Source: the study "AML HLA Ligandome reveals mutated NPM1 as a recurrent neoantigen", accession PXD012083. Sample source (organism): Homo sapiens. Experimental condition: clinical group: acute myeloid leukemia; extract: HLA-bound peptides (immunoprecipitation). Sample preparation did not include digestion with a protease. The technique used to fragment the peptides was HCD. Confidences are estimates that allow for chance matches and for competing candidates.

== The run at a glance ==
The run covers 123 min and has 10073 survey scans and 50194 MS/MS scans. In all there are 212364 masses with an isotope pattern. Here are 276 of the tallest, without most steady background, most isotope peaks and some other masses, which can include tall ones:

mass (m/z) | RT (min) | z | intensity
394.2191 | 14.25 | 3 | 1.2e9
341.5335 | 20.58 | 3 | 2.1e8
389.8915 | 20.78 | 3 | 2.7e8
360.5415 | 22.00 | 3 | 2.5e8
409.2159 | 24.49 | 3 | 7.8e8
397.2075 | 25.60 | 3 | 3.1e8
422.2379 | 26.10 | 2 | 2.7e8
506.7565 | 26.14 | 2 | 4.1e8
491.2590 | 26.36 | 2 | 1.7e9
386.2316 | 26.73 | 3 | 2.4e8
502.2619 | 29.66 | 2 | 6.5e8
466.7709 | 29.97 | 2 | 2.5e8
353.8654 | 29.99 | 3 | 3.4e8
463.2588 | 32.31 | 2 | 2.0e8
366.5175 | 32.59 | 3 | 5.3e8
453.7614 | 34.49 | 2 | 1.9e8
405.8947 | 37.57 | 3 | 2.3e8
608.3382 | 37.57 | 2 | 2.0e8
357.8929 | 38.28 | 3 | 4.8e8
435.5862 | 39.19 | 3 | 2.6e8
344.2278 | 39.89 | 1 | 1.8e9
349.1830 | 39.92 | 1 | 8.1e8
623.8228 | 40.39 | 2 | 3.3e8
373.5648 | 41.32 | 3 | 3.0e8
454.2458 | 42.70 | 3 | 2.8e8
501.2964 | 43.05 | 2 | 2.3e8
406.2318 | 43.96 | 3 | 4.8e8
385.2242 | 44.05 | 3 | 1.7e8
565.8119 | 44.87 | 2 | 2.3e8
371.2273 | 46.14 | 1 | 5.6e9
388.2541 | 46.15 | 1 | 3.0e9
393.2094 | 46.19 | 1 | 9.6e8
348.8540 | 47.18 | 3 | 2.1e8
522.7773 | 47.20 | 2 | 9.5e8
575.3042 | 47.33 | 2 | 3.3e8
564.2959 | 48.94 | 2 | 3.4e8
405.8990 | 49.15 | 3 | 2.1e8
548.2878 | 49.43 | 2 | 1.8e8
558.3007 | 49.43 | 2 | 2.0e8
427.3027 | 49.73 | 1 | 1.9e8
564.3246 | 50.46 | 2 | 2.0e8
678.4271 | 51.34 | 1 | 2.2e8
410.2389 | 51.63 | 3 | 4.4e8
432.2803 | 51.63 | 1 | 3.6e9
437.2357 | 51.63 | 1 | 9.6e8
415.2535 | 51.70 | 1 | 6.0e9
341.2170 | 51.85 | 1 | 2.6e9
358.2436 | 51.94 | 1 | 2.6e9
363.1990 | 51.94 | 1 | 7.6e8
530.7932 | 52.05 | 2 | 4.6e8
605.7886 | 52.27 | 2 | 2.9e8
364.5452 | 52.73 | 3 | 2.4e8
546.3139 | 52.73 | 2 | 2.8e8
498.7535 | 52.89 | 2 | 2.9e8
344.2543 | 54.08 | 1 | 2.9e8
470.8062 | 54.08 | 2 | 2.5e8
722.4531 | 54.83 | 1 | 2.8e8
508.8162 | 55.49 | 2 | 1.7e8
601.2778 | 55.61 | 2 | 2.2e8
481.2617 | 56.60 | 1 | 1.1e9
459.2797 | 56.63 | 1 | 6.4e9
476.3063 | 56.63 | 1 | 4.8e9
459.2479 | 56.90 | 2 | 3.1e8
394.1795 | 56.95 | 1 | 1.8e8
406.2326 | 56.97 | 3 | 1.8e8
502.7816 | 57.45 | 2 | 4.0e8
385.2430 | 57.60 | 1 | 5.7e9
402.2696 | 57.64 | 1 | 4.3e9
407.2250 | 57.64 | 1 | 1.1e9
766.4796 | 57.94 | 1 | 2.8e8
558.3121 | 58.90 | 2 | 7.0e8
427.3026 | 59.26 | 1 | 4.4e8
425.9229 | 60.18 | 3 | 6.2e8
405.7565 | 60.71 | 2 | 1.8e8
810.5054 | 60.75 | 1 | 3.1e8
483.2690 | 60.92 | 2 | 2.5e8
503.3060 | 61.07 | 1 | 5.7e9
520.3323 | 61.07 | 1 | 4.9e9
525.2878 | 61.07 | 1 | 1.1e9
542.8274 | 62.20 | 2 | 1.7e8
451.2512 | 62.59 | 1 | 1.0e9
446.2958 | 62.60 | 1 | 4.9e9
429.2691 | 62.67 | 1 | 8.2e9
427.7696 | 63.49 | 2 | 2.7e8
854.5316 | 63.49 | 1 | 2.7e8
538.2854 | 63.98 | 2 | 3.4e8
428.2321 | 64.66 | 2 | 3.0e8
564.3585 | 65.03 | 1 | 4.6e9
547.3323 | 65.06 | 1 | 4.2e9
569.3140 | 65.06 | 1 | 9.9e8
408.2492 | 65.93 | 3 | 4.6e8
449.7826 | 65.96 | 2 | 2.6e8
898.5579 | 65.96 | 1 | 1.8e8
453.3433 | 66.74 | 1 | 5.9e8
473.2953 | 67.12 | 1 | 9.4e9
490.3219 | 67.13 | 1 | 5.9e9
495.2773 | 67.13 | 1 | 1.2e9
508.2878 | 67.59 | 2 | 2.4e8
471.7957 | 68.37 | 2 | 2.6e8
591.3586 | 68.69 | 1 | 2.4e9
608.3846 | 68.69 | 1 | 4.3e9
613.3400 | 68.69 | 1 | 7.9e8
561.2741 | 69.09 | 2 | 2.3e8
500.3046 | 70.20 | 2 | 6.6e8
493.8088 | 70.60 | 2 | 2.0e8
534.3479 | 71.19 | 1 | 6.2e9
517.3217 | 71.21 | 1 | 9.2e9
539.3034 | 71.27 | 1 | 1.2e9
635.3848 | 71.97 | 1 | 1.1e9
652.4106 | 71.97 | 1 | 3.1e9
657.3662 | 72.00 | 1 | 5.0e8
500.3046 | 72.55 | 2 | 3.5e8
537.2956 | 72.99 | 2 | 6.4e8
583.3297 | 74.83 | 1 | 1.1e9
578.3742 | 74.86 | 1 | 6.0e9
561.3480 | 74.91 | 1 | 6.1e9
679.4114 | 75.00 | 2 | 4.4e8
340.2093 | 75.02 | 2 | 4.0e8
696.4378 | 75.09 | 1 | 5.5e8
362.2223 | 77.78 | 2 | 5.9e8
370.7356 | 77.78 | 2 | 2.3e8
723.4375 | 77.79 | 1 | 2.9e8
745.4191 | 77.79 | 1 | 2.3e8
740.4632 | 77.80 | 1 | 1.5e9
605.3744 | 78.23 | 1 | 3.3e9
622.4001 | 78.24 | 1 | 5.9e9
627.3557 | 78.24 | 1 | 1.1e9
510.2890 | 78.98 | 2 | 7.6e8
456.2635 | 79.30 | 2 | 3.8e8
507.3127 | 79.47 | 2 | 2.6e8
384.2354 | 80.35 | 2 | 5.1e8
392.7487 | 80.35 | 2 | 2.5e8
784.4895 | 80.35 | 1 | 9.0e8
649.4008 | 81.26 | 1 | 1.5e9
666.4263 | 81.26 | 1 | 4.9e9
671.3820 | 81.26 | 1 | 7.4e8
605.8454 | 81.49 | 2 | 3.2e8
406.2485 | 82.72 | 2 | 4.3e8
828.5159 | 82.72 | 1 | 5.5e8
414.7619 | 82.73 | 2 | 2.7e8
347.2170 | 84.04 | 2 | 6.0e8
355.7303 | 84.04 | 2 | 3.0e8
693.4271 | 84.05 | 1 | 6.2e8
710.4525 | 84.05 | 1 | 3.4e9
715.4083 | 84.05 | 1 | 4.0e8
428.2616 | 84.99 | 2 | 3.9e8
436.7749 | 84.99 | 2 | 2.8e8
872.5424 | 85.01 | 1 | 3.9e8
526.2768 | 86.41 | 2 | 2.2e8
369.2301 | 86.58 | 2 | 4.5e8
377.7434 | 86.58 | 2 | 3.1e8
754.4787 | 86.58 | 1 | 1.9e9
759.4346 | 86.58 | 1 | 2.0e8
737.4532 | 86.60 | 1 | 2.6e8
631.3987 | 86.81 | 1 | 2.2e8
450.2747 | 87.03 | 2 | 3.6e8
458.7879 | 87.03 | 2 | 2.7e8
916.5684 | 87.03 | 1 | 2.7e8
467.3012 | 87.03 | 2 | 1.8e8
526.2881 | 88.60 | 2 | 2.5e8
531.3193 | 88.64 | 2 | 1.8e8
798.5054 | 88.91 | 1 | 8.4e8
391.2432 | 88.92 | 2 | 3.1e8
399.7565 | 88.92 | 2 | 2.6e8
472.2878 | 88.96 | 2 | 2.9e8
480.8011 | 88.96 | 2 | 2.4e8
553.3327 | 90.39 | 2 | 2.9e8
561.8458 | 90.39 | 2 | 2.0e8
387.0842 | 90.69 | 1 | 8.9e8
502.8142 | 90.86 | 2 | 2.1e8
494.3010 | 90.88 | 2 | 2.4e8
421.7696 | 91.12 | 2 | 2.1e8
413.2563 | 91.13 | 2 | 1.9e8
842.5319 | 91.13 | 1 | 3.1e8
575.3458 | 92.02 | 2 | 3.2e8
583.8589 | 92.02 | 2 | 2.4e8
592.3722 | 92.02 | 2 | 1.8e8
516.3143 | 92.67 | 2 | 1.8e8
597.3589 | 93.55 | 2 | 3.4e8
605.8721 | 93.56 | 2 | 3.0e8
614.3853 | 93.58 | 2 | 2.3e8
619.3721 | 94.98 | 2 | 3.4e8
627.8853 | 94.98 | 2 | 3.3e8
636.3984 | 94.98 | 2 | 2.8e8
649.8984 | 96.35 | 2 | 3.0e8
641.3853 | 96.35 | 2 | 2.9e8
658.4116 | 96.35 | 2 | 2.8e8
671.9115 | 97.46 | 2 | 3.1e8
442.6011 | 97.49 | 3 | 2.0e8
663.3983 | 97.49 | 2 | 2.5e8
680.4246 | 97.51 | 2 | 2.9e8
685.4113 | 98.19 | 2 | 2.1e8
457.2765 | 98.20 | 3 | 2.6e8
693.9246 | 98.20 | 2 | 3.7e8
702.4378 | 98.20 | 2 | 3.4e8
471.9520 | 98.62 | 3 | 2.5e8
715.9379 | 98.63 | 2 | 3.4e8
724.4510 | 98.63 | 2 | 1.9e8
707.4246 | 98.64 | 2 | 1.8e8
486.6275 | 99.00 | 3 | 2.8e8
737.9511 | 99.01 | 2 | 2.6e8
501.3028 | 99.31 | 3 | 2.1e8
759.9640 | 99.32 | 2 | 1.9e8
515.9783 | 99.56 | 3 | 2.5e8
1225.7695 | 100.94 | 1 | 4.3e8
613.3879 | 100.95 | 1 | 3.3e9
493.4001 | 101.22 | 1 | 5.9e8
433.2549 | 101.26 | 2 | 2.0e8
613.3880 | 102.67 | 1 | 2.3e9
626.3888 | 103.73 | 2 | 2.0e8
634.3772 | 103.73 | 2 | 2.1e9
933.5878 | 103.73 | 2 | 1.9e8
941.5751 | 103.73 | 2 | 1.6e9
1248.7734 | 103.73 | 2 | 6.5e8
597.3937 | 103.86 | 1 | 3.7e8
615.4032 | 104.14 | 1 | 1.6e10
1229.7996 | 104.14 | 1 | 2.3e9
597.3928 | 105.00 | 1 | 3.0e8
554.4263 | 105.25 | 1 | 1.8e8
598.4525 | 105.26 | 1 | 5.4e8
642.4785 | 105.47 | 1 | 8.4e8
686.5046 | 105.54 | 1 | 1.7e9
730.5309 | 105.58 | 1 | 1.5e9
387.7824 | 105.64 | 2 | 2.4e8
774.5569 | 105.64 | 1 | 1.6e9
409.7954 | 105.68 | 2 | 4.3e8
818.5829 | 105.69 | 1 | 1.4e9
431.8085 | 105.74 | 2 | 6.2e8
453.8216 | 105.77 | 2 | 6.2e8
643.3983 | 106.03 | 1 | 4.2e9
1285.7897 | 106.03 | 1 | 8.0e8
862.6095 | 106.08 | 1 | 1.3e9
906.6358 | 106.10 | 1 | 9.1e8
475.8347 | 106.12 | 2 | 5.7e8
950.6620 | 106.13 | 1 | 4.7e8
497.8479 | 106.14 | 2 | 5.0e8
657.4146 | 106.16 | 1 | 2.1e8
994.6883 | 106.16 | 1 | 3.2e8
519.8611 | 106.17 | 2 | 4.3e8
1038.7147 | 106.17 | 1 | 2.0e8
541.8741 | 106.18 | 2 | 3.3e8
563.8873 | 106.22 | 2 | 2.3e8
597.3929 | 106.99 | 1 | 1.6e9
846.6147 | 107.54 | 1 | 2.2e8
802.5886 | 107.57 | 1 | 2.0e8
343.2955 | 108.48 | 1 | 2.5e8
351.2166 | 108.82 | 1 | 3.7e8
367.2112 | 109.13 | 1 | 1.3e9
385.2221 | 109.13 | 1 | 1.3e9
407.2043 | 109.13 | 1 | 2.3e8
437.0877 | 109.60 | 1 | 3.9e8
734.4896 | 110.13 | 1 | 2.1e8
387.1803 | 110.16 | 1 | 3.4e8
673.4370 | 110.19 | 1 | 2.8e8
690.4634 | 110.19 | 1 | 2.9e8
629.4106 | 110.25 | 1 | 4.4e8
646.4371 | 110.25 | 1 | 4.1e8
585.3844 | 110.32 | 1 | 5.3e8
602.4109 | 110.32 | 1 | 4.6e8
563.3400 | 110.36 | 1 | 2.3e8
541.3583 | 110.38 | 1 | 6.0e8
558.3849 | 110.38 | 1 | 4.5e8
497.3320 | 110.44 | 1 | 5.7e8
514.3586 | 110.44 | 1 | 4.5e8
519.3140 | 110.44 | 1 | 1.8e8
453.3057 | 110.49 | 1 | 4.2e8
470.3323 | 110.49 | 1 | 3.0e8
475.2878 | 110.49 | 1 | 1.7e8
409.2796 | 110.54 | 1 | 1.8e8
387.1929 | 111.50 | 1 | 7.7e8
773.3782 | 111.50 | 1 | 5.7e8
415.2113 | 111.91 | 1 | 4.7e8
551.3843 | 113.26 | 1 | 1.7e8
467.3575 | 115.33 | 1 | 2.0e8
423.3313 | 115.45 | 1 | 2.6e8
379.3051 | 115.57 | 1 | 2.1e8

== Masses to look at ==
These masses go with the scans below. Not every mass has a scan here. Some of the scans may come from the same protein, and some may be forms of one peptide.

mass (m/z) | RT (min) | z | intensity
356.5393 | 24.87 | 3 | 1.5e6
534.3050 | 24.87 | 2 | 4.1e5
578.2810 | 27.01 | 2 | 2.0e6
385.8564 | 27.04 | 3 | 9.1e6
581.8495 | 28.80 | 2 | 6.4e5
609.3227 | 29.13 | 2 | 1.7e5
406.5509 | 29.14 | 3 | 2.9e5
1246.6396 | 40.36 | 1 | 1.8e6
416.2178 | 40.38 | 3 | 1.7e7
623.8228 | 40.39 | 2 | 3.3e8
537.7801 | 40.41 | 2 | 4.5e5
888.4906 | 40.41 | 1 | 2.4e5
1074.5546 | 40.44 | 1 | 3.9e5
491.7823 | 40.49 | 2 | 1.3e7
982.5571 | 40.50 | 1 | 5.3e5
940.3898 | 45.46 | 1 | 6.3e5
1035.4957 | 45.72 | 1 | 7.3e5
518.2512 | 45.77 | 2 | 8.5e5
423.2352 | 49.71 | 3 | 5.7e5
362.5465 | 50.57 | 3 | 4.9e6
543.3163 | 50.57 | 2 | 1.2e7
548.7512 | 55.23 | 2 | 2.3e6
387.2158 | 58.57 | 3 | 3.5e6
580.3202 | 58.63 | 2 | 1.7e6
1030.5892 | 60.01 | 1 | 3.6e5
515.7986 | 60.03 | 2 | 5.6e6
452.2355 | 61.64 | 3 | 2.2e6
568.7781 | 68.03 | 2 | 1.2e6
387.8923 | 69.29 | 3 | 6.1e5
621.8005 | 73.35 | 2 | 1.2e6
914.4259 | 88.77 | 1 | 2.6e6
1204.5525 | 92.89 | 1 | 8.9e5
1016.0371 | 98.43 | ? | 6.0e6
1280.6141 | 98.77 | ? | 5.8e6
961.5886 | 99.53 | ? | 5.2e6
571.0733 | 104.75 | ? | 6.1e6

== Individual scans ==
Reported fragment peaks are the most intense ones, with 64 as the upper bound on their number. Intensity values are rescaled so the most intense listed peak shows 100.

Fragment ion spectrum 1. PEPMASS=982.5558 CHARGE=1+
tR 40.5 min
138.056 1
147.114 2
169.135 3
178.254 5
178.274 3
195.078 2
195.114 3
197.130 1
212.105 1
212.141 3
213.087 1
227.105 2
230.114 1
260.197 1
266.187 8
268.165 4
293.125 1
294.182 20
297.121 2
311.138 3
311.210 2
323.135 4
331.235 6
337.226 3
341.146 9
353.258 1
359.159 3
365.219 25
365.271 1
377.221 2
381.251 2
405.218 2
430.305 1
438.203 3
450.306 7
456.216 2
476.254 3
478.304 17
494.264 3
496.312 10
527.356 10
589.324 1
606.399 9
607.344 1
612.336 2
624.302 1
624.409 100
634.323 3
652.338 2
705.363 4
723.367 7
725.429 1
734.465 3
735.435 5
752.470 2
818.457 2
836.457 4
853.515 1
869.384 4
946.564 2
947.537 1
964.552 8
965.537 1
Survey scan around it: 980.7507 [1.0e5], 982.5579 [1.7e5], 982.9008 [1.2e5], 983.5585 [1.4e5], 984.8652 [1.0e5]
Assigned peaks: 624.409: y6, 365.219: internal PPVA, 294.182: internal PPV, 478.304: internal PPVAL, 527.356: y5, 964.552: precursor-H2O, 723.367: b7, 331.235: y3, 735.435: y7-NH3, 836.457: b8, 268.165: internal PVA, 705.363: b7-H2O, 359.159: b3, 169.135: internal PV-CO, 438.203: b4-H2O, 195.114: internal PP, 634.323: b6-H2O, 652.338: b6, 456.216: b4, 752.470: y7, 381.251: internal PVAL, 147.114: y1, 853.515: y8, 430.305: y4, 230.114: internal TQ, 197.130: internal PV, 260.197: y2, 212.105: internal TQ-H2O, 965.537: precursor-NH3
Proposed peptides:
1. ETQPPVALK (near certain)
Protein: SERPINE1 mRNA-binding protein 1 (SERBP1, Q8NC51)

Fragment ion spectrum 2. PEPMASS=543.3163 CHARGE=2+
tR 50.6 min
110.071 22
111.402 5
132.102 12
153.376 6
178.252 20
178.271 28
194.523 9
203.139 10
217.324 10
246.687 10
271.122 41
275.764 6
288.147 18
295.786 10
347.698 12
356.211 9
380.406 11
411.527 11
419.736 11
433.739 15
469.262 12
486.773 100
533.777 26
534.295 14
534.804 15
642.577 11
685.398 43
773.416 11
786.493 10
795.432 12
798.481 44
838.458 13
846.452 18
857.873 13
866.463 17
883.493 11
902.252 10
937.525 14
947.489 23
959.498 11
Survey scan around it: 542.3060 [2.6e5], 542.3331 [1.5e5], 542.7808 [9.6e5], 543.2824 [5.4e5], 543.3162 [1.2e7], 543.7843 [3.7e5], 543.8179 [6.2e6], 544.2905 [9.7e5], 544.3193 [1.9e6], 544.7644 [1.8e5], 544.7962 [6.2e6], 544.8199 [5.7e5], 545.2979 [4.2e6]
Assigned peaks: 798.481: y8, 685.398: y7, 271.122: b2-NH3, 288.147: b2, 866.463: b8-NH3, 534.804: precursor-NH3 2+, 433.739: b8-NH3 2+, 132.102: y1, 469.262: b9-NH3 2+, 347.698: b6-NH3 2+, 795.432: b7-NH3, 883.493: b8, 203.139: y2, 356.211: b6 2+
Proposed peptides:
1. MRLGPRTAAL (near certain)
Protein: Reticulocalbin-2 (RCN2, Q14257)

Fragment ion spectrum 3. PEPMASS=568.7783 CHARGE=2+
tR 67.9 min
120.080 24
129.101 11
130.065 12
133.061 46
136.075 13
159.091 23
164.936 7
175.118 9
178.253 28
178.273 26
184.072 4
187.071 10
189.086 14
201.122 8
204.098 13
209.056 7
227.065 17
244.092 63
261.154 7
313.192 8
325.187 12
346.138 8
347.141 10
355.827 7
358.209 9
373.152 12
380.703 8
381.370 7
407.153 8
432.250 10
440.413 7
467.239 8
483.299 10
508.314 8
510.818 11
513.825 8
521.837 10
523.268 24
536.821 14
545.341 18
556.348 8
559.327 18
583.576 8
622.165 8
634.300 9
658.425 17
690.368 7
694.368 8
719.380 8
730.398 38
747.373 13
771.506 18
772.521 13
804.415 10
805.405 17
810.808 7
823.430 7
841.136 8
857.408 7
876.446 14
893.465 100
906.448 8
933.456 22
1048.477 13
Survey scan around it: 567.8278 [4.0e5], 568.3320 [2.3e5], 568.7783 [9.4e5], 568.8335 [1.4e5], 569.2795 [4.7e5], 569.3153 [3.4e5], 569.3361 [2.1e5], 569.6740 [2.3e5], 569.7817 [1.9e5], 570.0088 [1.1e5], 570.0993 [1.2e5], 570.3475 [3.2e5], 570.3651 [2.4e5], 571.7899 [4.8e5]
Assigned peaks: 893.465: y7, 244.092: b2, 730.398: y6, 159.091: imm(W), 933.456: b7, 227.065: b2-NH3, 876.446: y7-NH3, 747.373: b6, 136.075: imm(Y), 204.098: y2, 373.152: y3-NH3, 187.071: y2-NH3, 634.300: b5, 719.380: a6, 467.239: b7 2+, 407.153: b3
Proposed peptides:
1. DQYARIWNA (near certain)
Protein: HEAT repeat-containing protein 6 (HEATR6, Q6AI08)

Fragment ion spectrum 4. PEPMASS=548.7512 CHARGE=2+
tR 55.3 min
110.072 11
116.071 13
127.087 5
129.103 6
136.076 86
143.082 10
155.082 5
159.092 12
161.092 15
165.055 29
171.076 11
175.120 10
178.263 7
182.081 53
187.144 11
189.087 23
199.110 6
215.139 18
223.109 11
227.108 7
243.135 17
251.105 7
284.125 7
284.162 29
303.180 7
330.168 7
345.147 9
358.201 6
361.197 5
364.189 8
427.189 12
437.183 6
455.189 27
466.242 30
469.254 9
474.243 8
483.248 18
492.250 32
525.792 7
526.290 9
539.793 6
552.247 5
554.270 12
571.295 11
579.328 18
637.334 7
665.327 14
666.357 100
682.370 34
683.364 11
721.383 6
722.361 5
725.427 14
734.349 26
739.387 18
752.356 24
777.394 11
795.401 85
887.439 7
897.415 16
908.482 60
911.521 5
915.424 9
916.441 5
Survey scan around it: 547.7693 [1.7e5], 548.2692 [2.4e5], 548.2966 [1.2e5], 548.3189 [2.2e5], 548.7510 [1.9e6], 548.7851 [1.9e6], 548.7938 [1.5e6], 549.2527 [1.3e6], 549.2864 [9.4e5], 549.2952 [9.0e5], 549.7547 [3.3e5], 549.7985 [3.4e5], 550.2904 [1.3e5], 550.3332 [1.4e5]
Assigned peaks: 136.076: imm(Y), 182.081: y1, 455.189: b4, 734.349: b7-H2O, 752.356: b7, 189.087: a2, 897.415: b8-H2O, 665.327: b6, 110.072: imm(H), 915.424: b8, 345.147: y2, 364.189: internal ISY, 637.334: a6, 437.183: b4-H2O, 552.247: b5
Proposed peptides:
1. DTTHPISYY (near certain)
Protein: Glutathione hydrolase 1 proenzyme (GGT1, P19440) (or a close relative)

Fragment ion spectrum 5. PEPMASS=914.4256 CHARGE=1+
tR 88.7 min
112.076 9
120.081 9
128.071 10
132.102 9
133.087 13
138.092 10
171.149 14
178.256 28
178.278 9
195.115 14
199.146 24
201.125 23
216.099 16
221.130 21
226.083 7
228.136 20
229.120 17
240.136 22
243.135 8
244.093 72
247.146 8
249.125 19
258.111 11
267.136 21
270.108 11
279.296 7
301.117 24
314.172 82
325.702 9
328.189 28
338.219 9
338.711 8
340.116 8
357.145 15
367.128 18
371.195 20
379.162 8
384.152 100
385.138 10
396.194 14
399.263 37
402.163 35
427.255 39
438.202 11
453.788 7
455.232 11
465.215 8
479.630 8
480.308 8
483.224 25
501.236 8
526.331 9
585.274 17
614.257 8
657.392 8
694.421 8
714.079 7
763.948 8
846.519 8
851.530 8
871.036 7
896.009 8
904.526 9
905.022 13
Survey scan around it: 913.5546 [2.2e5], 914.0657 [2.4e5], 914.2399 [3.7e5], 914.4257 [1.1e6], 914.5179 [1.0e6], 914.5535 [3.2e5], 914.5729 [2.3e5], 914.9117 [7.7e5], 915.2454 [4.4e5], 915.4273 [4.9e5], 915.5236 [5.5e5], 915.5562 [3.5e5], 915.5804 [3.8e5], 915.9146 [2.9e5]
Assigned peaks: 384.152: b4-H2O, 244.093: b2, 402.163: b4, 483.224: b5-H2O, 301.117: b3, 267.136: y2, 249.125: y2-H2O, 216.099: a2, 396.194: y3-H2O, 385.138: b4-NH3, 120.081: imm(F), 501.236: b5
Proposed peptides:
1. NEGTVFTF (near certain)
Protein: Prolyl endopeptidase (PREP, P48147)

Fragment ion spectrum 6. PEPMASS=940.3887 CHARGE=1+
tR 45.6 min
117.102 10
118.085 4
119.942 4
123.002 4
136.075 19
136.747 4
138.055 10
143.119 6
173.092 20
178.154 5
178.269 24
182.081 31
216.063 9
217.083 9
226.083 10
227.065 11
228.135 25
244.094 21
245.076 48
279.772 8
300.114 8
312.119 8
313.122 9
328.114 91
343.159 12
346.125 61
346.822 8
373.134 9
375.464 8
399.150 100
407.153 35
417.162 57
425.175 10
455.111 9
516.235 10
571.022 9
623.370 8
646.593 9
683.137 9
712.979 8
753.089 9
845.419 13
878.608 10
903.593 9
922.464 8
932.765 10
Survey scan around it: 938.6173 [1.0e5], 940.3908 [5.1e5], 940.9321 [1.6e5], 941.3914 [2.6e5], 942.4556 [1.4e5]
Assigned peaks: 399.150: b4-H2O, 346.125: b3, 417.162: b4, 245.076: b2, 182.081: y1, 228.135: internal VQ, 244.094: internal QD, 173.092: internal TA, 136.075: imm(Y), 343.159: internal VQD, 516.235: b5, 217.083: a2
Proposed peptides:
1. DETAVQDY (near certain)
Protein: Prolyl endopeptidase (PREP, P48147)

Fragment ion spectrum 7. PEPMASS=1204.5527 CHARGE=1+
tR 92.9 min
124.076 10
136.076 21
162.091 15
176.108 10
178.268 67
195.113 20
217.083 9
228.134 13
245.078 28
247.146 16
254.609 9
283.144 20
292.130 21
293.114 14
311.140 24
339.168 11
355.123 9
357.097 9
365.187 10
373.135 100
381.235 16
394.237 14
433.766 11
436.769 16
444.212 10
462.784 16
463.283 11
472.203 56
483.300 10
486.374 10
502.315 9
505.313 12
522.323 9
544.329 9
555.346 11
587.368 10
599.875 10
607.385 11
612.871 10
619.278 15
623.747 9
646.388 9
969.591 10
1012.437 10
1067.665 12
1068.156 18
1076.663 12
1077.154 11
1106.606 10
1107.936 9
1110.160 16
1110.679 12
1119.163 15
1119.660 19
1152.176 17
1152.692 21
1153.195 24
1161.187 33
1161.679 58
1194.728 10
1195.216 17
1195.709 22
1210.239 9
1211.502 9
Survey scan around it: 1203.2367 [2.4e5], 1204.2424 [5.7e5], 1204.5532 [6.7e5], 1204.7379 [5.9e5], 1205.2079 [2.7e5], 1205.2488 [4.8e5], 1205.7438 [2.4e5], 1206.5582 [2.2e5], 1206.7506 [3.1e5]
Assigned peaks: 373.135: b3, 472.203: b4, 245.078: b2, 136.076: imm(Y), 292.130: y2-H2O, 619.278: b5, 444.212: a4, 217.083: a2
Proposed peptides:
1. DEQVFYIQY (very likely)
Protein: Mediator of RNA polymerase II transcription subunit 13-like (MED13L, Q71F56)

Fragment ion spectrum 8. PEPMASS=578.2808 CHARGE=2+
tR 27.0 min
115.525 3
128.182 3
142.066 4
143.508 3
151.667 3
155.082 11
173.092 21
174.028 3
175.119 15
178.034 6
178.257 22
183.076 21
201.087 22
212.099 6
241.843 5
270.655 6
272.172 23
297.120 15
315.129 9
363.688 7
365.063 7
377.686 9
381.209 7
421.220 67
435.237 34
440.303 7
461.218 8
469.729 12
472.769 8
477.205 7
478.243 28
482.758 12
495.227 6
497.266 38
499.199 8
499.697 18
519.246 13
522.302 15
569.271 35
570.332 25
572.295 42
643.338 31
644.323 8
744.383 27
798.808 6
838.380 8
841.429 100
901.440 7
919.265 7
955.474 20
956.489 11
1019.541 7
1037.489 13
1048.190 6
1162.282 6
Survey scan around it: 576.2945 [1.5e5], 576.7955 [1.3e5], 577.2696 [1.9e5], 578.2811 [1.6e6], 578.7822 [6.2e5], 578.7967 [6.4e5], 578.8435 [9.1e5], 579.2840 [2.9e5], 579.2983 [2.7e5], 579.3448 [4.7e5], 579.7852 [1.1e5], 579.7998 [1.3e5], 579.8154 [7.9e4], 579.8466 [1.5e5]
Assigned peaks: 841.429: y7, 421.220: y7 2+, 572.295: y4, 569.271: precursor-H2O 2+, 435.237: y3, 643.338: y5, 478.243: y8 2+, 744.383: y6, 272.172: y2, 201.087: b2, 183.076: b2-H2O, 173.092: a2, 955.474: y8, 175.119: y1, 297.120: b3-H2O, 469.729: y8-NH3 2+, 315.129: b3, 363.688: y6-H2O 2+, 495.227: b5-H2O
Proposed peptides:
1. EANPTAHYPR (near certain)
Protein: Necdin (NDN, Q99608)

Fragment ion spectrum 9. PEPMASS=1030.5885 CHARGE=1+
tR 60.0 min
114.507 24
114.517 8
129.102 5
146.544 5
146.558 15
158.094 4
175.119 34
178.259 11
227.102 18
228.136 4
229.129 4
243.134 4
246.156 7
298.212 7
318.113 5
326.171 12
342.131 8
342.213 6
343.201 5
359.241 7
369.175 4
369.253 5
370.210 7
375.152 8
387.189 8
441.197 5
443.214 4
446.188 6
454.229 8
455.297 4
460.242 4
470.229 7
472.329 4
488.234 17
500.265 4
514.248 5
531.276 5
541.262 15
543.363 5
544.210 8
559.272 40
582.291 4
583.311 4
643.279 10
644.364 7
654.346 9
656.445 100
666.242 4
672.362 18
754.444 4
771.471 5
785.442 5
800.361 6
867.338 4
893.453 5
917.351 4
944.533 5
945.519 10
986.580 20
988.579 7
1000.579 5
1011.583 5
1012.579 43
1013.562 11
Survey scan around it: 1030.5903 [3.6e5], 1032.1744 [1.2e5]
Assigned peaks: 656.445: y6, 1012.579: precursor-H2O, 559.272: b6, 175.119: y1, 672.362: b7, 488.234: b5, 541.262: b6-H2O, 1013.562: precursor-NH3, 654.346: b7-H2O, 375.152: b4, 387.189: internal SDLA, 470.229: b5-H2O, 644.364: a7, 298.212: internal LAI, 359.241: y3, 246.156: y2, 543.363: y5, 771.471: y7, 785.442: b8, 369.253: internal AIIA, 531.276: a6, 754.444: y7-NH3, 460.242: a5, 472.329: y4
Proposed peptides:
1. ATSDLAIIAR (near certain)
Protein: Pre-mRNA-splicing factor ATP-dependent RNA helicase PRP16 (DHX38, Q92620)

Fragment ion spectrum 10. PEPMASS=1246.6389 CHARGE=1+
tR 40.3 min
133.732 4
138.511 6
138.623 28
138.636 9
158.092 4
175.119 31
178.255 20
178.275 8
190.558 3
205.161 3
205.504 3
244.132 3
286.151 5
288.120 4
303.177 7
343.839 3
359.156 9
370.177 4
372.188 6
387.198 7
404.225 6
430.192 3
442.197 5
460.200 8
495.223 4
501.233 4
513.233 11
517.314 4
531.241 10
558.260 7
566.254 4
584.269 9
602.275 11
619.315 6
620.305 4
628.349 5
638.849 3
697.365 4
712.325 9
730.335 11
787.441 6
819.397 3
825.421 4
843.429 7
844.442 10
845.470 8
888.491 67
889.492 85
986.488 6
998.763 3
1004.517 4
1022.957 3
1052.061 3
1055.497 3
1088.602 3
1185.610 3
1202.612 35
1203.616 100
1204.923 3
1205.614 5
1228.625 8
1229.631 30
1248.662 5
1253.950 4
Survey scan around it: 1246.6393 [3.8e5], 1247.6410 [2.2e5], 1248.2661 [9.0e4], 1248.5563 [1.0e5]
Assigned peaks: 888.491: y8, 175.119: y1, 1229.631: precursor-NH3, 602.275: b7, 513.233: b6-H2O, 730.335: b8, 531.241: b6, 584.269: b7-H2O, 359.156: b4, 712.325: b8-H2O, 1228.625: precursor-H2O, 460.200: b5, 843.429: b9, 303.177: y2, 986.488: y9-NH3, 787.441: y7, 372.188: internal TAAQ, 404.225: y3, 288.120: internal ADT, 825.421: b9-H2O, 517.314: y4, 1055.497: b11-NH3, 244.132: b3
Proposed peptides:
1. TAADTAAQITQR (near certain)
Protein: HLA class I histocompatibility antigen, B alpha chain (HLA-B, P01889) (or a close relative)

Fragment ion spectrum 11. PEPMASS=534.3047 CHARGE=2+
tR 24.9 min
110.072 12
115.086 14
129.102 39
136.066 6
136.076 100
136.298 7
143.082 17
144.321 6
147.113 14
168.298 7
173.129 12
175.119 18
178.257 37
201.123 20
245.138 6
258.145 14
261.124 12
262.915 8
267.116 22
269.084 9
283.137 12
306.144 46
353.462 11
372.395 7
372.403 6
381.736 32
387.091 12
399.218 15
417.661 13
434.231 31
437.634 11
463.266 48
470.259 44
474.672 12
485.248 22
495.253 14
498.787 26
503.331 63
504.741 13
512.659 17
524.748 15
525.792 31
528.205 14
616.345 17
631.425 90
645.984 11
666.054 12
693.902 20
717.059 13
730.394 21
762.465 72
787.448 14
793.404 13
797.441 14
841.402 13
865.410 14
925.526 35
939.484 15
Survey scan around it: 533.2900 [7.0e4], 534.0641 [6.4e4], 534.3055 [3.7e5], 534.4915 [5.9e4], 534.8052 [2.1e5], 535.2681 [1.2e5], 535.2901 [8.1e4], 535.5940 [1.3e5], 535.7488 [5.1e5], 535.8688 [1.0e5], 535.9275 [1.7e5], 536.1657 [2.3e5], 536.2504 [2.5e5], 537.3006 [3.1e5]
Assigned peaks: 136.076: imm(Y), 631.425: y5, 762.465: y6, 503.331: y4, 463.266: y7 2+, 306.144: b3, 129.102: y1-H2O, 925.526: y7, 381.736: y6 2+, 525.792: precursor-NH3 2+, 498.787: y8 2+, 201.123: internal SL, 143.082: b2, 147.113: y1, 115.086: a2, 173.129: internal SL-CO
Proposed peptides:
1. AAYMKSLRK (near certain)
Protein: Protein phosphatase 1 regulatory subunit 21 (PPP1R21, Q6ZMI0)

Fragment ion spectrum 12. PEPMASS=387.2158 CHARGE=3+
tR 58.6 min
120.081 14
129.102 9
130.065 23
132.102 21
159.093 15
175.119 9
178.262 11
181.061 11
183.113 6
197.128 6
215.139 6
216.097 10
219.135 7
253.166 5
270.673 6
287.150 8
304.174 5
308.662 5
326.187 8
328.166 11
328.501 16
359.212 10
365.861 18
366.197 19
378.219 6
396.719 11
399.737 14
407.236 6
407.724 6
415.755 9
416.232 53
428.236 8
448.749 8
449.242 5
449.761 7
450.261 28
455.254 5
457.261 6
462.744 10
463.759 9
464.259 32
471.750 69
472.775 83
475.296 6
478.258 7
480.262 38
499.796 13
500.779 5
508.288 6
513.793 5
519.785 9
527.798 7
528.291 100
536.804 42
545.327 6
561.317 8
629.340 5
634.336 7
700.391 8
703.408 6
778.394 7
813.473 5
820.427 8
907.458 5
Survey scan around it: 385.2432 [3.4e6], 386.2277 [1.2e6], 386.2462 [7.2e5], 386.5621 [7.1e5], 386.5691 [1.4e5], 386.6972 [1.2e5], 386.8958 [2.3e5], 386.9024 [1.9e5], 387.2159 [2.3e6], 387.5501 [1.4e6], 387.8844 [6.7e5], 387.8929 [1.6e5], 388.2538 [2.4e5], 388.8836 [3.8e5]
Assigned peaks: 528.291: y8-NH3 2+, 472.775: y7 2+, 536.804: y8 2+, 464.259: y7-NH3 2+, 132.102: y1, 159.093: imm(W), 462.744: b7-NH3 2+, 359.212: y5 2+, 216.097: b2, 415.755: y6 2+, 700.391: y5-NH3, 561.317: y4, 219.135: y2, 527.798: y8-H2O 2+, 407.236: y6-NH3 2+, 378.219: b6 2+, 813.473: y6-NH3
Proposed peptides:
1. SQNLRRWSL (near certain)
Protein: Rab-like protein 3 (RABL3, Q5HYI8)

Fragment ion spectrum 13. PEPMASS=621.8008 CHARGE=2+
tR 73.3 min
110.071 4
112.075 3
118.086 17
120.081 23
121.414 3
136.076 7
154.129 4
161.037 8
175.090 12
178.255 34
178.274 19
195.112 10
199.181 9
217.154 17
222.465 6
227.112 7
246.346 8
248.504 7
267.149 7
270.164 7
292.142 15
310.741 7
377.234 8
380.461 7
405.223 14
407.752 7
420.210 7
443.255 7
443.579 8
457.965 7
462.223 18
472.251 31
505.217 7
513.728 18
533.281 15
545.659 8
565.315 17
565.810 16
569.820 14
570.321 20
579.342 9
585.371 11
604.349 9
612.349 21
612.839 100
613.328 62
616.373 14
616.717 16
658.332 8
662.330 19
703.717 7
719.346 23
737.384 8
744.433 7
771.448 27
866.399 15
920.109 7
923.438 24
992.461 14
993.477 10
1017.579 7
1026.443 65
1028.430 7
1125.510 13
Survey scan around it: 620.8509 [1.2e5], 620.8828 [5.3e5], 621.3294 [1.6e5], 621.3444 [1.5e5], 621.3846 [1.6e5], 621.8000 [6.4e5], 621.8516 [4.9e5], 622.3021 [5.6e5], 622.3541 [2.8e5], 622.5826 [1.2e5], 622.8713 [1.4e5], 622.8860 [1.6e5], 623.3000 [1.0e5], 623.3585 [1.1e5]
Assigned peaks: 1026.443: b10, 923.438: b9, 120.081: imm(F), 719.346: b7, 662.330: b6, 462.223: b9 2+, 513.728: b10 2+, 217.154: y2, 118.086: y1, 533.281: b5, 292.142: b3, 405.223: b4, 1125.510: b11, 505.217: b10-NH3 2+, 110.071: imm(H)
Proposed peptides:
1. PGHLQEGFGCVV (near certain)
Protein: SERPINE1 mRNA-binding protein 1 (SERBP1, Q8NC51)

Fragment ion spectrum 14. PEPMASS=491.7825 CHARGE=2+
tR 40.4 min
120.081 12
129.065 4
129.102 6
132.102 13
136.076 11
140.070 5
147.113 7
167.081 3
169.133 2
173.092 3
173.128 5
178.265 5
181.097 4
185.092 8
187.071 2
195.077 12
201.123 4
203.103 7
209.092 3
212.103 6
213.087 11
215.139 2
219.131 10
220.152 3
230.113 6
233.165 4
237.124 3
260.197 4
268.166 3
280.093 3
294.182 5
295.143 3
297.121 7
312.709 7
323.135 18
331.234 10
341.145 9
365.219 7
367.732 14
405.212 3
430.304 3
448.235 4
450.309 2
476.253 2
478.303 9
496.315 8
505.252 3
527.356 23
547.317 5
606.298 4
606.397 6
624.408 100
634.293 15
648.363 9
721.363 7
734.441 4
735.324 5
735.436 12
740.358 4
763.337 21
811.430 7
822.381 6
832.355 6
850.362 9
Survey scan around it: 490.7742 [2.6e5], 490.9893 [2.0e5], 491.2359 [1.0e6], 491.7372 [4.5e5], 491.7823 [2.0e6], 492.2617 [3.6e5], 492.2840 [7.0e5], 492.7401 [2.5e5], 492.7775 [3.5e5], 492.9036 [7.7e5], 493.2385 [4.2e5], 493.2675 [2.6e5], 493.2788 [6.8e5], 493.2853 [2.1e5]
The same neutral mass as scan 1, at another charge and at about the same time. The peaks in common include scan 1's y1, y2, y3, y4, y5 and y6.
Assigned peaks: 624.408: y6, 527.356: y5, 735.436: y7-NH3, 213.087: b2-H2O, 331.234: y3, 341.145: b3-H2O, 478.303: internal PPVAL, 365.219: internal PPVA, 312.709: y6 2+, 203.103: a2, 147.113: y1, 129.102: y1-H2O, 294.182: internal PPV, 260.197: y2, 268.166: internal PVA, 430.304: y4
Proposed peptides:
1. ETQPPVALK (near certain)
Protein: SERPINE1 mRNA-binding protein 1 (SERBP1, Q8NC51)

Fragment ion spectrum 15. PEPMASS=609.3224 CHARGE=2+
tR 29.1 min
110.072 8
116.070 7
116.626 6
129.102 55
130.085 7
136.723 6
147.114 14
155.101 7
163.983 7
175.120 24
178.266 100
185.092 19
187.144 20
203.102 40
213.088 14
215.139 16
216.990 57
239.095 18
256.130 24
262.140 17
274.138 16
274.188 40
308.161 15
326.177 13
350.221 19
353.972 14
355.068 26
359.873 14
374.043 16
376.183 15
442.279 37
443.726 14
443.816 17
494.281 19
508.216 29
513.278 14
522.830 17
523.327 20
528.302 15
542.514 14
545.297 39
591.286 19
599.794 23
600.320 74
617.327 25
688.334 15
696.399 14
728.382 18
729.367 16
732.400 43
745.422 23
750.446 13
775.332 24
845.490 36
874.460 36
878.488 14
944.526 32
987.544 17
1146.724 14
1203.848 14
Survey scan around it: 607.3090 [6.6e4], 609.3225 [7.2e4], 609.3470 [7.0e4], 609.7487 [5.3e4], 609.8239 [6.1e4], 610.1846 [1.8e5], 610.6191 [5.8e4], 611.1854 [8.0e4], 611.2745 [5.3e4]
Assigned peaks: 600.320: precursor-H2O 2+, 129.102: y1-H2O, 203.102: a2, 874.460: y7, 617.327: y5, 745.422: y6, 494.281: y8 2+, 262.140: y2, 987.544: y8, 376.183: y3, 696.399: b6-H2O, 147.114: y1, 213.088: b2-H2O, 326.177: b3-H2O, 130.085: y1-NH3
Proposed peptides:
1. ETIEKLQNDK (near certain)
Protein: Protein phosphatase 1 regulatory subunit 21 (PPP1R21, Q6ZMI0)

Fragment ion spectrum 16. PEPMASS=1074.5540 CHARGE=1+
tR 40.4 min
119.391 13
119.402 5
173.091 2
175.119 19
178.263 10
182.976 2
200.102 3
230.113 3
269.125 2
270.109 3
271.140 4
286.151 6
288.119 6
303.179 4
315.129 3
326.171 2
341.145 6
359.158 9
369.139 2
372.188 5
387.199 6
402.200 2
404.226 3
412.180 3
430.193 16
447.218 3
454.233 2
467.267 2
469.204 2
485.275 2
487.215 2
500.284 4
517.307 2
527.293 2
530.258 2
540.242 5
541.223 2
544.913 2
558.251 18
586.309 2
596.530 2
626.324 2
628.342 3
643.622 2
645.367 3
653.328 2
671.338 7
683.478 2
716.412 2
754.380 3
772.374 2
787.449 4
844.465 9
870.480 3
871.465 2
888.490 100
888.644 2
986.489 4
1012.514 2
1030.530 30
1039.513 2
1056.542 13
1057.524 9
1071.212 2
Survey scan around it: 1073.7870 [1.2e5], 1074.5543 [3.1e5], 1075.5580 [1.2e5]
Against scan 10, this peptide measures about 172.08 Da lighter. Recurring here: that scan's y1, y2, y3, y4, y7 and y8. Moved by the same mass: that scan's b5 to 288.119 (b3 here), b6 to 359.158 (b4 here), b7 to 430.193 (b5 here), b8 to 558.251 (b6 here), b9 to 671.338 (b7 here).
Assigned peaks: 888.490: y8, 175.119: y1, 558.251: b6, 430.193: b5, 1056.542: precursor-H2O, 1057.524: precursor-NH3, 359.158: b4, 671.338: b7, 288.119: b3, 540.242: b6-H2O, 372.188: internal TAAQ, 271.140: internal AAQ, 303.179: y2, 787.449: y7, 986.489: y9-NH3, 404.226: y3, 230.113: internal TQ, 628.342: y5-NH3, 870.480: y8-H2O, 412.180: b5-H2O, 645.367: y5, 200.102: internal AQ, 754.380: b8-H2O, 402.200: a5, 772.374: b8, 541.223: b6-NH3, 653.328: b7-H2O, 517.307: y4, 530.258: a6, 716.412: y6, 173.091: internal TA, 871.465: y8-NH3
Proposed peptides:
1. ADTAAQITQR (near certain)
Protein: HLA class I histocompatibility antigen, B alpha chain (HLA-B, P01889) (or a close relative)

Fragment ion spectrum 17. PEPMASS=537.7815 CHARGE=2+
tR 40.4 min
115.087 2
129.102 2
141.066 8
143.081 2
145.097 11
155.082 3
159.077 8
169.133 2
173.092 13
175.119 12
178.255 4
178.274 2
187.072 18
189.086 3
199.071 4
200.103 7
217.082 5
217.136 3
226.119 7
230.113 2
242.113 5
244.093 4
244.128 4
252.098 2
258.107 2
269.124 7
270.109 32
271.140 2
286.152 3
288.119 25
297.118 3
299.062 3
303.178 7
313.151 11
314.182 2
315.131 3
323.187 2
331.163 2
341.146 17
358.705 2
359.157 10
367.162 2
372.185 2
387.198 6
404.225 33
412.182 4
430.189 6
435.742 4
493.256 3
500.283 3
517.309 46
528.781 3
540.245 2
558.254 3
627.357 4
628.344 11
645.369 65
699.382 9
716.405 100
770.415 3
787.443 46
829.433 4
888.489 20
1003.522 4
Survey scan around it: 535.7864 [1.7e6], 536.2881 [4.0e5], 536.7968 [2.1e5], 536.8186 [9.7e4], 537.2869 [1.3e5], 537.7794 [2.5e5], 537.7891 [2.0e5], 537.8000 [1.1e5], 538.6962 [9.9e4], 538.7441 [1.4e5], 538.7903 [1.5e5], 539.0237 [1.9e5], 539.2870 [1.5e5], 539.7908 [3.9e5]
Same neutral mass as scan 16, in a different charge state and at about the same time. Shared peaks include scan 16's y1, y2, y3, y4, y5, y6, y7 and y8.
Assigned peaks: 716.405: y6, 645.369: y5, 787.443: y7, 517.309: y4, 404.225: y3, 270.109: b3-H2O, 288.119: b3, 888.489: y8, 187.072: b2, 341.146: b4-H2O, 173.092: internal TA, 175.119: y1, 145.097: internal TA-CO, 628.344: y5-NH3, 359.157: b4, 699.382: y6-NH3, 159.077: a2, 200.103: internal AQ, 226.119: internal TAA-H2O, 303.178: y2, 387.198: y3-NH3, 430.189: b5, 217.082: internal DT, 435.742: y8-H2O 2+, 1003.522: y9, 412.182: b5-H2O, 244.128: internal TAA, 199.071: internal DT-H2O, 627.357: y5-H2O, 558.254: b6, 770.415: y7-NH3, 155.082: internal TA-H2O, 493.256: y9-H2O 2+, 189.086: internal DT-CO, 286.152: y2-NH3, 500.283: y4-NH3, 115.087: internal AA-CO, 331.163: a4, 358.705: y6 2+, 314.182: y5-H2O 2+, 143.081: internal AA, 230.113: internal TQ, 372.185: internal TAAQ, 271.140: internal AAQ, 540.245: b6-H2O, 323.187: y5 2+
Proposed peptides:
1. ADTAAQITQR (near certain)
Protein: HLA class I histocompatibility antigen, B alpha chain (HLA-B, P01889) (or a close relative)

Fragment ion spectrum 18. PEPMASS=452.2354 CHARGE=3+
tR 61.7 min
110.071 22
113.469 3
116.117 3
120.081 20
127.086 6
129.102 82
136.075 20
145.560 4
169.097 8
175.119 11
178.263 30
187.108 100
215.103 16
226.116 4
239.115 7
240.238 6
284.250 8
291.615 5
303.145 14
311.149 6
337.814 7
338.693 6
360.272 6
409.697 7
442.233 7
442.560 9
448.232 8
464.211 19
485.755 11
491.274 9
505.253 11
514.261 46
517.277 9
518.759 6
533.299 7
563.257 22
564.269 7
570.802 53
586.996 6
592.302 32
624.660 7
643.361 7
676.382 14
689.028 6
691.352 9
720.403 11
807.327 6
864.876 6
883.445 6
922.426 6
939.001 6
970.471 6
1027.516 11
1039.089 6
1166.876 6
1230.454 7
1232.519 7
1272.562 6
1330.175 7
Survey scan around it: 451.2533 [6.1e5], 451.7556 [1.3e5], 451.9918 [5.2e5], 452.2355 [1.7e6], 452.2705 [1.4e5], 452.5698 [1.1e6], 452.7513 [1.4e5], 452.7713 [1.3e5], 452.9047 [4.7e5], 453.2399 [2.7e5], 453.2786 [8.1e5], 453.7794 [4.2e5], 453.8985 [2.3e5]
Assigned peaks: 187.108: a2, 570.802: y9 2+, 514.261: y8 2+, 592.302: y4, 136.075: imm(Y), 464.211: y3, 215.103: b2, 175.119: y1, 505.253: y8-H2O 2+, 1027.516: y8, 720.403: y5, 485.755: y7 2+, 442.233: y6 2+
Proposed peptides:
1. DVIGSYKKWCR (near certain)
Protein: Necdin (NDN, Q99608)

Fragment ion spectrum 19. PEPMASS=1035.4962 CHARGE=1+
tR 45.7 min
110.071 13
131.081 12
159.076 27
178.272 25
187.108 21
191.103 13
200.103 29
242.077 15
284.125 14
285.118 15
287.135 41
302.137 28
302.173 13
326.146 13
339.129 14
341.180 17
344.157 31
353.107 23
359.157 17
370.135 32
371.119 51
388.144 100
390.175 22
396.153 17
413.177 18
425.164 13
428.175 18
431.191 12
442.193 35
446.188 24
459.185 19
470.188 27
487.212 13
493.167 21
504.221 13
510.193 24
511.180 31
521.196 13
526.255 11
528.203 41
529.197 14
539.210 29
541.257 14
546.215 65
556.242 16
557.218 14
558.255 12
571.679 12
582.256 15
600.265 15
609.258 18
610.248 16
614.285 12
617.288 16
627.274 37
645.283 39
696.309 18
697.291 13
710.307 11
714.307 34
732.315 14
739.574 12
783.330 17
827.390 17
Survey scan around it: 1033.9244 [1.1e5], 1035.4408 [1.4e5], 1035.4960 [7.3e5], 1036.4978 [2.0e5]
Assigned peaks: 388.144: internal QGSD, 546.215: b6, 528.203: b6-H2O, 287.135: b3, 645.283: b7, 627.274: b7-H2O, 714.307: b8-H2O, 344.157: b4, 302.137: internal SDV, 159.076: b2, 413.177: b5-H2O, 359.157: internal GSDV, 827.390: b9-H2O, 617.288: a7, 732.315: b8, 284.125: internal SDV-H2O, 191.103: y2, 302.173: internal SLT, 431.191: b5, 131.081: a2
Proposed peptides:
1. SAQGSDVSLTA (near certain)
Protein: HLA class I histocompatibility antigen, B alpha chain (HLA-B, P01889) (or a close relative)

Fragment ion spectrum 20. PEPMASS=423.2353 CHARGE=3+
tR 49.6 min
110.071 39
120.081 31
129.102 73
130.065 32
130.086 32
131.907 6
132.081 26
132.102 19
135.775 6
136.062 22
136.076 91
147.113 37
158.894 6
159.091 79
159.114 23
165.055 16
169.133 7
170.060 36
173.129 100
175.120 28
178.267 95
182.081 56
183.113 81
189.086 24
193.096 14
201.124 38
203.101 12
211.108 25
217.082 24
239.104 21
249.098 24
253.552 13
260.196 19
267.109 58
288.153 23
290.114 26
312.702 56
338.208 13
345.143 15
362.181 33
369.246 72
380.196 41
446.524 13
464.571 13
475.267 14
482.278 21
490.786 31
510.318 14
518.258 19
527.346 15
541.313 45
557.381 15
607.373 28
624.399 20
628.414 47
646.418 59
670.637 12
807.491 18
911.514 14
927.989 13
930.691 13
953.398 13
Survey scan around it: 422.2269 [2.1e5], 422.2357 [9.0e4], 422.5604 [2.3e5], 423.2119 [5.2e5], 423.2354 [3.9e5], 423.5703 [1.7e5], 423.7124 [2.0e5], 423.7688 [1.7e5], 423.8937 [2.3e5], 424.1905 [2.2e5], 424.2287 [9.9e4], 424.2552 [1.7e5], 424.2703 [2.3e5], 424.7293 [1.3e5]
Assigned peaks: 159.091: imm(W), 369.246: y6 2+, 312.702: y5 2+, 541.313: y9 2+, 490.786: y8 2+, 607.373: y5-NH3, 175.120: y1, 482.278: y8-NH3 2+, 624.399: y5, 345.143: internal TQD, 527.346: y4, 510.318: y4-NH3
Proposed peptides:
1. WTQDLPPVRR (near certain)
Protein: RNA polymerase II-associated protein 1 (RPAP1, Q9BWH6)

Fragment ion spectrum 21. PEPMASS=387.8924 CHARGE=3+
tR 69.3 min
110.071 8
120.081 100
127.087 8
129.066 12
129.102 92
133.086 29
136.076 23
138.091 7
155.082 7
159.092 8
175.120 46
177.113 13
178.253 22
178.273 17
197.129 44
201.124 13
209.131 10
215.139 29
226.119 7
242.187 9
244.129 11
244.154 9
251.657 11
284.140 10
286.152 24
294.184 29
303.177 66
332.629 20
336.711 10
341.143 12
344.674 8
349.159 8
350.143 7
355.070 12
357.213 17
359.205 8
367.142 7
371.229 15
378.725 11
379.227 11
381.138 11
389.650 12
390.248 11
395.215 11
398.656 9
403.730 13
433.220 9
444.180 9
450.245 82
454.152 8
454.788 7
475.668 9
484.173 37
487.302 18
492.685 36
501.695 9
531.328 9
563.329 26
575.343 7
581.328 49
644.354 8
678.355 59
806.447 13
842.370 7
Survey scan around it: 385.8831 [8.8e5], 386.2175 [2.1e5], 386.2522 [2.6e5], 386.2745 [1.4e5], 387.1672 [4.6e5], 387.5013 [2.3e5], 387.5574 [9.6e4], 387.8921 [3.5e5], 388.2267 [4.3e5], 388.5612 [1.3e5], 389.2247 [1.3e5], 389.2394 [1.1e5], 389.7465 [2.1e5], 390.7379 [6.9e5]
Assigned peaks: 120.081: imm(F), 450.245: y3, 303.177: y2, 678.355: y5, 581.328: b5-H2O, 175.120: y1, 215.139: a2, 563.329: y4, 286.152: y2-NH3, 357.213: internal IKD, 806.447: y6, 403.730: y6 2+, 395.215: y6-NH3 2+, 244.129: internal KD, 242.187: internal IK, 433.220: y3-NH3
Proposed peptides:
1. EIIKDIFQR (near certain)
Protein: 5-formyltetrahydrofolate cyclo-ligase (MTHFS, P49914)

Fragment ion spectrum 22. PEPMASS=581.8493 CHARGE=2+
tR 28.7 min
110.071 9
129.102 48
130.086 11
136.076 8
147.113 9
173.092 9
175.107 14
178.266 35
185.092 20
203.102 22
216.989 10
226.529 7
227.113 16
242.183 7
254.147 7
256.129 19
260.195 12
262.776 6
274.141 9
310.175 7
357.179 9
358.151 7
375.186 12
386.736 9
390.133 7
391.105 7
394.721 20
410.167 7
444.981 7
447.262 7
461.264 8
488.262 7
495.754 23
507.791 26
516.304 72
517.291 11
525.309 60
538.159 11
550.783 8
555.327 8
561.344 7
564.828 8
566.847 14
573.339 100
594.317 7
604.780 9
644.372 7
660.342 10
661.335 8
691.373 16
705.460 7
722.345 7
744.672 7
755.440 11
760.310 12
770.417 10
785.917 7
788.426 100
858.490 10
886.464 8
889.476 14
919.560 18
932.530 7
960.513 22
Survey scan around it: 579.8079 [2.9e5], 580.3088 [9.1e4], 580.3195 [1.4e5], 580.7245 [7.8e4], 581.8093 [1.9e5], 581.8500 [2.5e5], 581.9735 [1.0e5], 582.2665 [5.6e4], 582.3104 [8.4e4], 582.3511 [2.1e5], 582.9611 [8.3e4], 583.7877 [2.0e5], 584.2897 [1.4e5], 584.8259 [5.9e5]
Assigned peaks: -
Proposed peptides: unassigned

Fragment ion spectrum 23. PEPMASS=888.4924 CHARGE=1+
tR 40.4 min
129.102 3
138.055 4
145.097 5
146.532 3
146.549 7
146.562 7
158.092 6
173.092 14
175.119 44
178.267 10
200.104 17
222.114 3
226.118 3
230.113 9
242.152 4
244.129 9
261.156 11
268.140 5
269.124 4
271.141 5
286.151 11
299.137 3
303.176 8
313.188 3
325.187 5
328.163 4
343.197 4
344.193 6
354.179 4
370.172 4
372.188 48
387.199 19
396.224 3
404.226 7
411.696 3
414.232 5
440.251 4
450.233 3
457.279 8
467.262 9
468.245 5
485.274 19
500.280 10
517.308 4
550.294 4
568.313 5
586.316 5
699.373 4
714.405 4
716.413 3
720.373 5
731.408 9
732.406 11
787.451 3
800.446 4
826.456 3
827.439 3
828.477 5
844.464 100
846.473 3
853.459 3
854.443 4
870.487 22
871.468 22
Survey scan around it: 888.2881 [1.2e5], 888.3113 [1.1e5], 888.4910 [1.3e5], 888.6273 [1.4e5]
Relative to scan 16, the neutral mass is about 186.06 Da lighter. Shared peaks include that scan's y1, y2, y3, y4, y6 and y7. Moved by the same mass: that scan's b4 to 173.092 (b2 here), b5 to 244.129 (b3 here), b6 to 372.188 (b4 here), b7 to 485.274 (b5 here), b8 to 586.316 (b6 here).
Assigned peaks: 372.188: b4, 175.119: y1, 871.468: precursor-NH3, 870.487: precursor-H2O, 485.274: b5, 200.104: internal AQ, 173.092: b2, 500.280: y4-NH3, 230.113: internal TQ, 244.129: b3, 467.262: b5-H2O, 303.176: y2, 457.279: a5, 404.226: y3, 344.193: a4, 586.316: b6, 414.232: internal AQIT, 325.187: internal QIT-H2O, 145.097: a2, 468.245: b5-NH3, 568.313: b6-H2O, 271.141: internal AAQ, 354.179: b4-H2O, 517.308: y4, 343.197: internal QIT, 242.152: internal QI, 699.373: y6-NH3, 716.413: y6, 787.451: y7, 313.188: internal AQI
Proposed peptides:
1. TAAQITQR (near certain)
Protein: HLA class I histocompatibility antigen, B alpha chain (HLA-B, P01889) (or a close relative)

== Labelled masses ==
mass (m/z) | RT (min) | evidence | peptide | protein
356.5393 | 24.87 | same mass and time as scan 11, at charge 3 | AAYMKSLRK | PPP1R21
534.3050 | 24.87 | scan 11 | AAYMKSLRK | PPP1R21
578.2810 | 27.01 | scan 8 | EANPTAHYPR | NDN
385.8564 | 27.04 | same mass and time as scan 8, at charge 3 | EANPTAHYPR | NDN
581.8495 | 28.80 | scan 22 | unknown | -
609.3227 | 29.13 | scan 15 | ETIEKLQNDK | PPP1R21
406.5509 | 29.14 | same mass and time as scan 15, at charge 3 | ETIEKLQNDK | PPP1R21
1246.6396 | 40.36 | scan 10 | TAADTAAQITQR | HLA-B (or a close relative)
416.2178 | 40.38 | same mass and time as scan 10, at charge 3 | TAADTAAQITQR | HLA-B (or a close relative)
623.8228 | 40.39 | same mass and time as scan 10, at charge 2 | TAADTAAQITQR | HLA-B (or a close relative)
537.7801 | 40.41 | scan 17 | ADTAAQITQR | HLA-B (or a close relative)
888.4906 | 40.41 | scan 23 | TAAQITQR | HLA-B (or a close relative)
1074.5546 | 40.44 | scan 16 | ADTAAQITQR | HLA-B (or a close relative)
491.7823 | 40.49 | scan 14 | ETQPPVALK | SERBP1
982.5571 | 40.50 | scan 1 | ETQPPVALK | SERBP1
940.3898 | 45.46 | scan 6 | DETAVQDY | PREP
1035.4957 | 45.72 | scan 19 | SAQGSDVSLTA | HLA-B (or a close relative)
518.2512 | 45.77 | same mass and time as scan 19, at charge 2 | SAQGSDVSLTA | HLA-B (or a close relative)
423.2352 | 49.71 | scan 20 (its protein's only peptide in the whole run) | WTQDLPPVRR | RPAP1 (rests on one peptide)
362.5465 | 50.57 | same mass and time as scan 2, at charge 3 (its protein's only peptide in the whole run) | MRLGPRTAAL | RCN2 (rests on one peptide)
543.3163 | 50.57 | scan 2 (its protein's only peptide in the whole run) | MRLGPRTAAL | RCN2 (rests on one peptide)
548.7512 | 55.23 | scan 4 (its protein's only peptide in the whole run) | DTTHPISYY | GGT1 (or a close relative) (rests on one peptide)
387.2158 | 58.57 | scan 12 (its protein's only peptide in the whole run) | SQNLRRWSL | RABL3 (rests on one peptide)
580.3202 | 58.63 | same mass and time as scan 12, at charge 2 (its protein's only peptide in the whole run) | SQNLRRWSL | RABL3 (rests on one peptide)
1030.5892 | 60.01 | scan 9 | ATSDLAIIAR | DHX38
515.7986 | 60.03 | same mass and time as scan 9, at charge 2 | ATSDLAIIAR | DHX38
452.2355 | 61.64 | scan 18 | DVIGSYKKWCR | NDN
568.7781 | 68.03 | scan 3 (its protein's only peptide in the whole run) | DQYARIWNA | HEATR6 (rests on one peptide)
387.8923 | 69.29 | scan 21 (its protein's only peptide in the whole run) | EIIKDIFQR | MTHFS (rests on one peptide)
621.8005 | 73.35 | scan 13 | PGHLQEGFGCVV | SERBP1
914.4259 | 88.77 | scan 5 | NEGTVFTF | PREP
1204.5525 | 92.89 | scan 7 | DEQVFYIQY | MED13L
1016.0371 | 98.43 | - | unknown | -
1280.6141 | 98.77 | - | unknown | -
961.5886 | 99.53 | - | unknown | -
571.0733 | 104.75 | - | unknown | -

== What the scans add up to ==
- Scans 1, 13 and 14: 2 peptides of SERPINE1 mRNA-binding protein 1 (SERBP1, Q8NC51). These scans cover residues 2-13 and 94-102 of its 408 residues.
- Scans 5 and 6: 2 peptides of Prolyl endopeptidase (PREP, P48147). These scans cover residues 12-19 and 295-302 of its 710 residues.
- Scans 8 and 18: 2 peptides of Necdin (NDN, Q99608). These scans cover residues 127-137 and 306-315 of its 321 residues.
- Scans 10, 16, 17, 19 and 23: 4 peptides of HLA class I histocompatibility antigen, B alpha chain (HLA-B, P01889). These scans cover residues 158-169 and 352-362 of its 362 residues. Each could also come from a close relative.
- Scans 11 and 15: 2 peptides of Protein phosphatase 1 regulatory subunit 21 (PPP1R21, Q6ZMI0). These scans cover residues 167-176 and 525-533 of its 780 residues.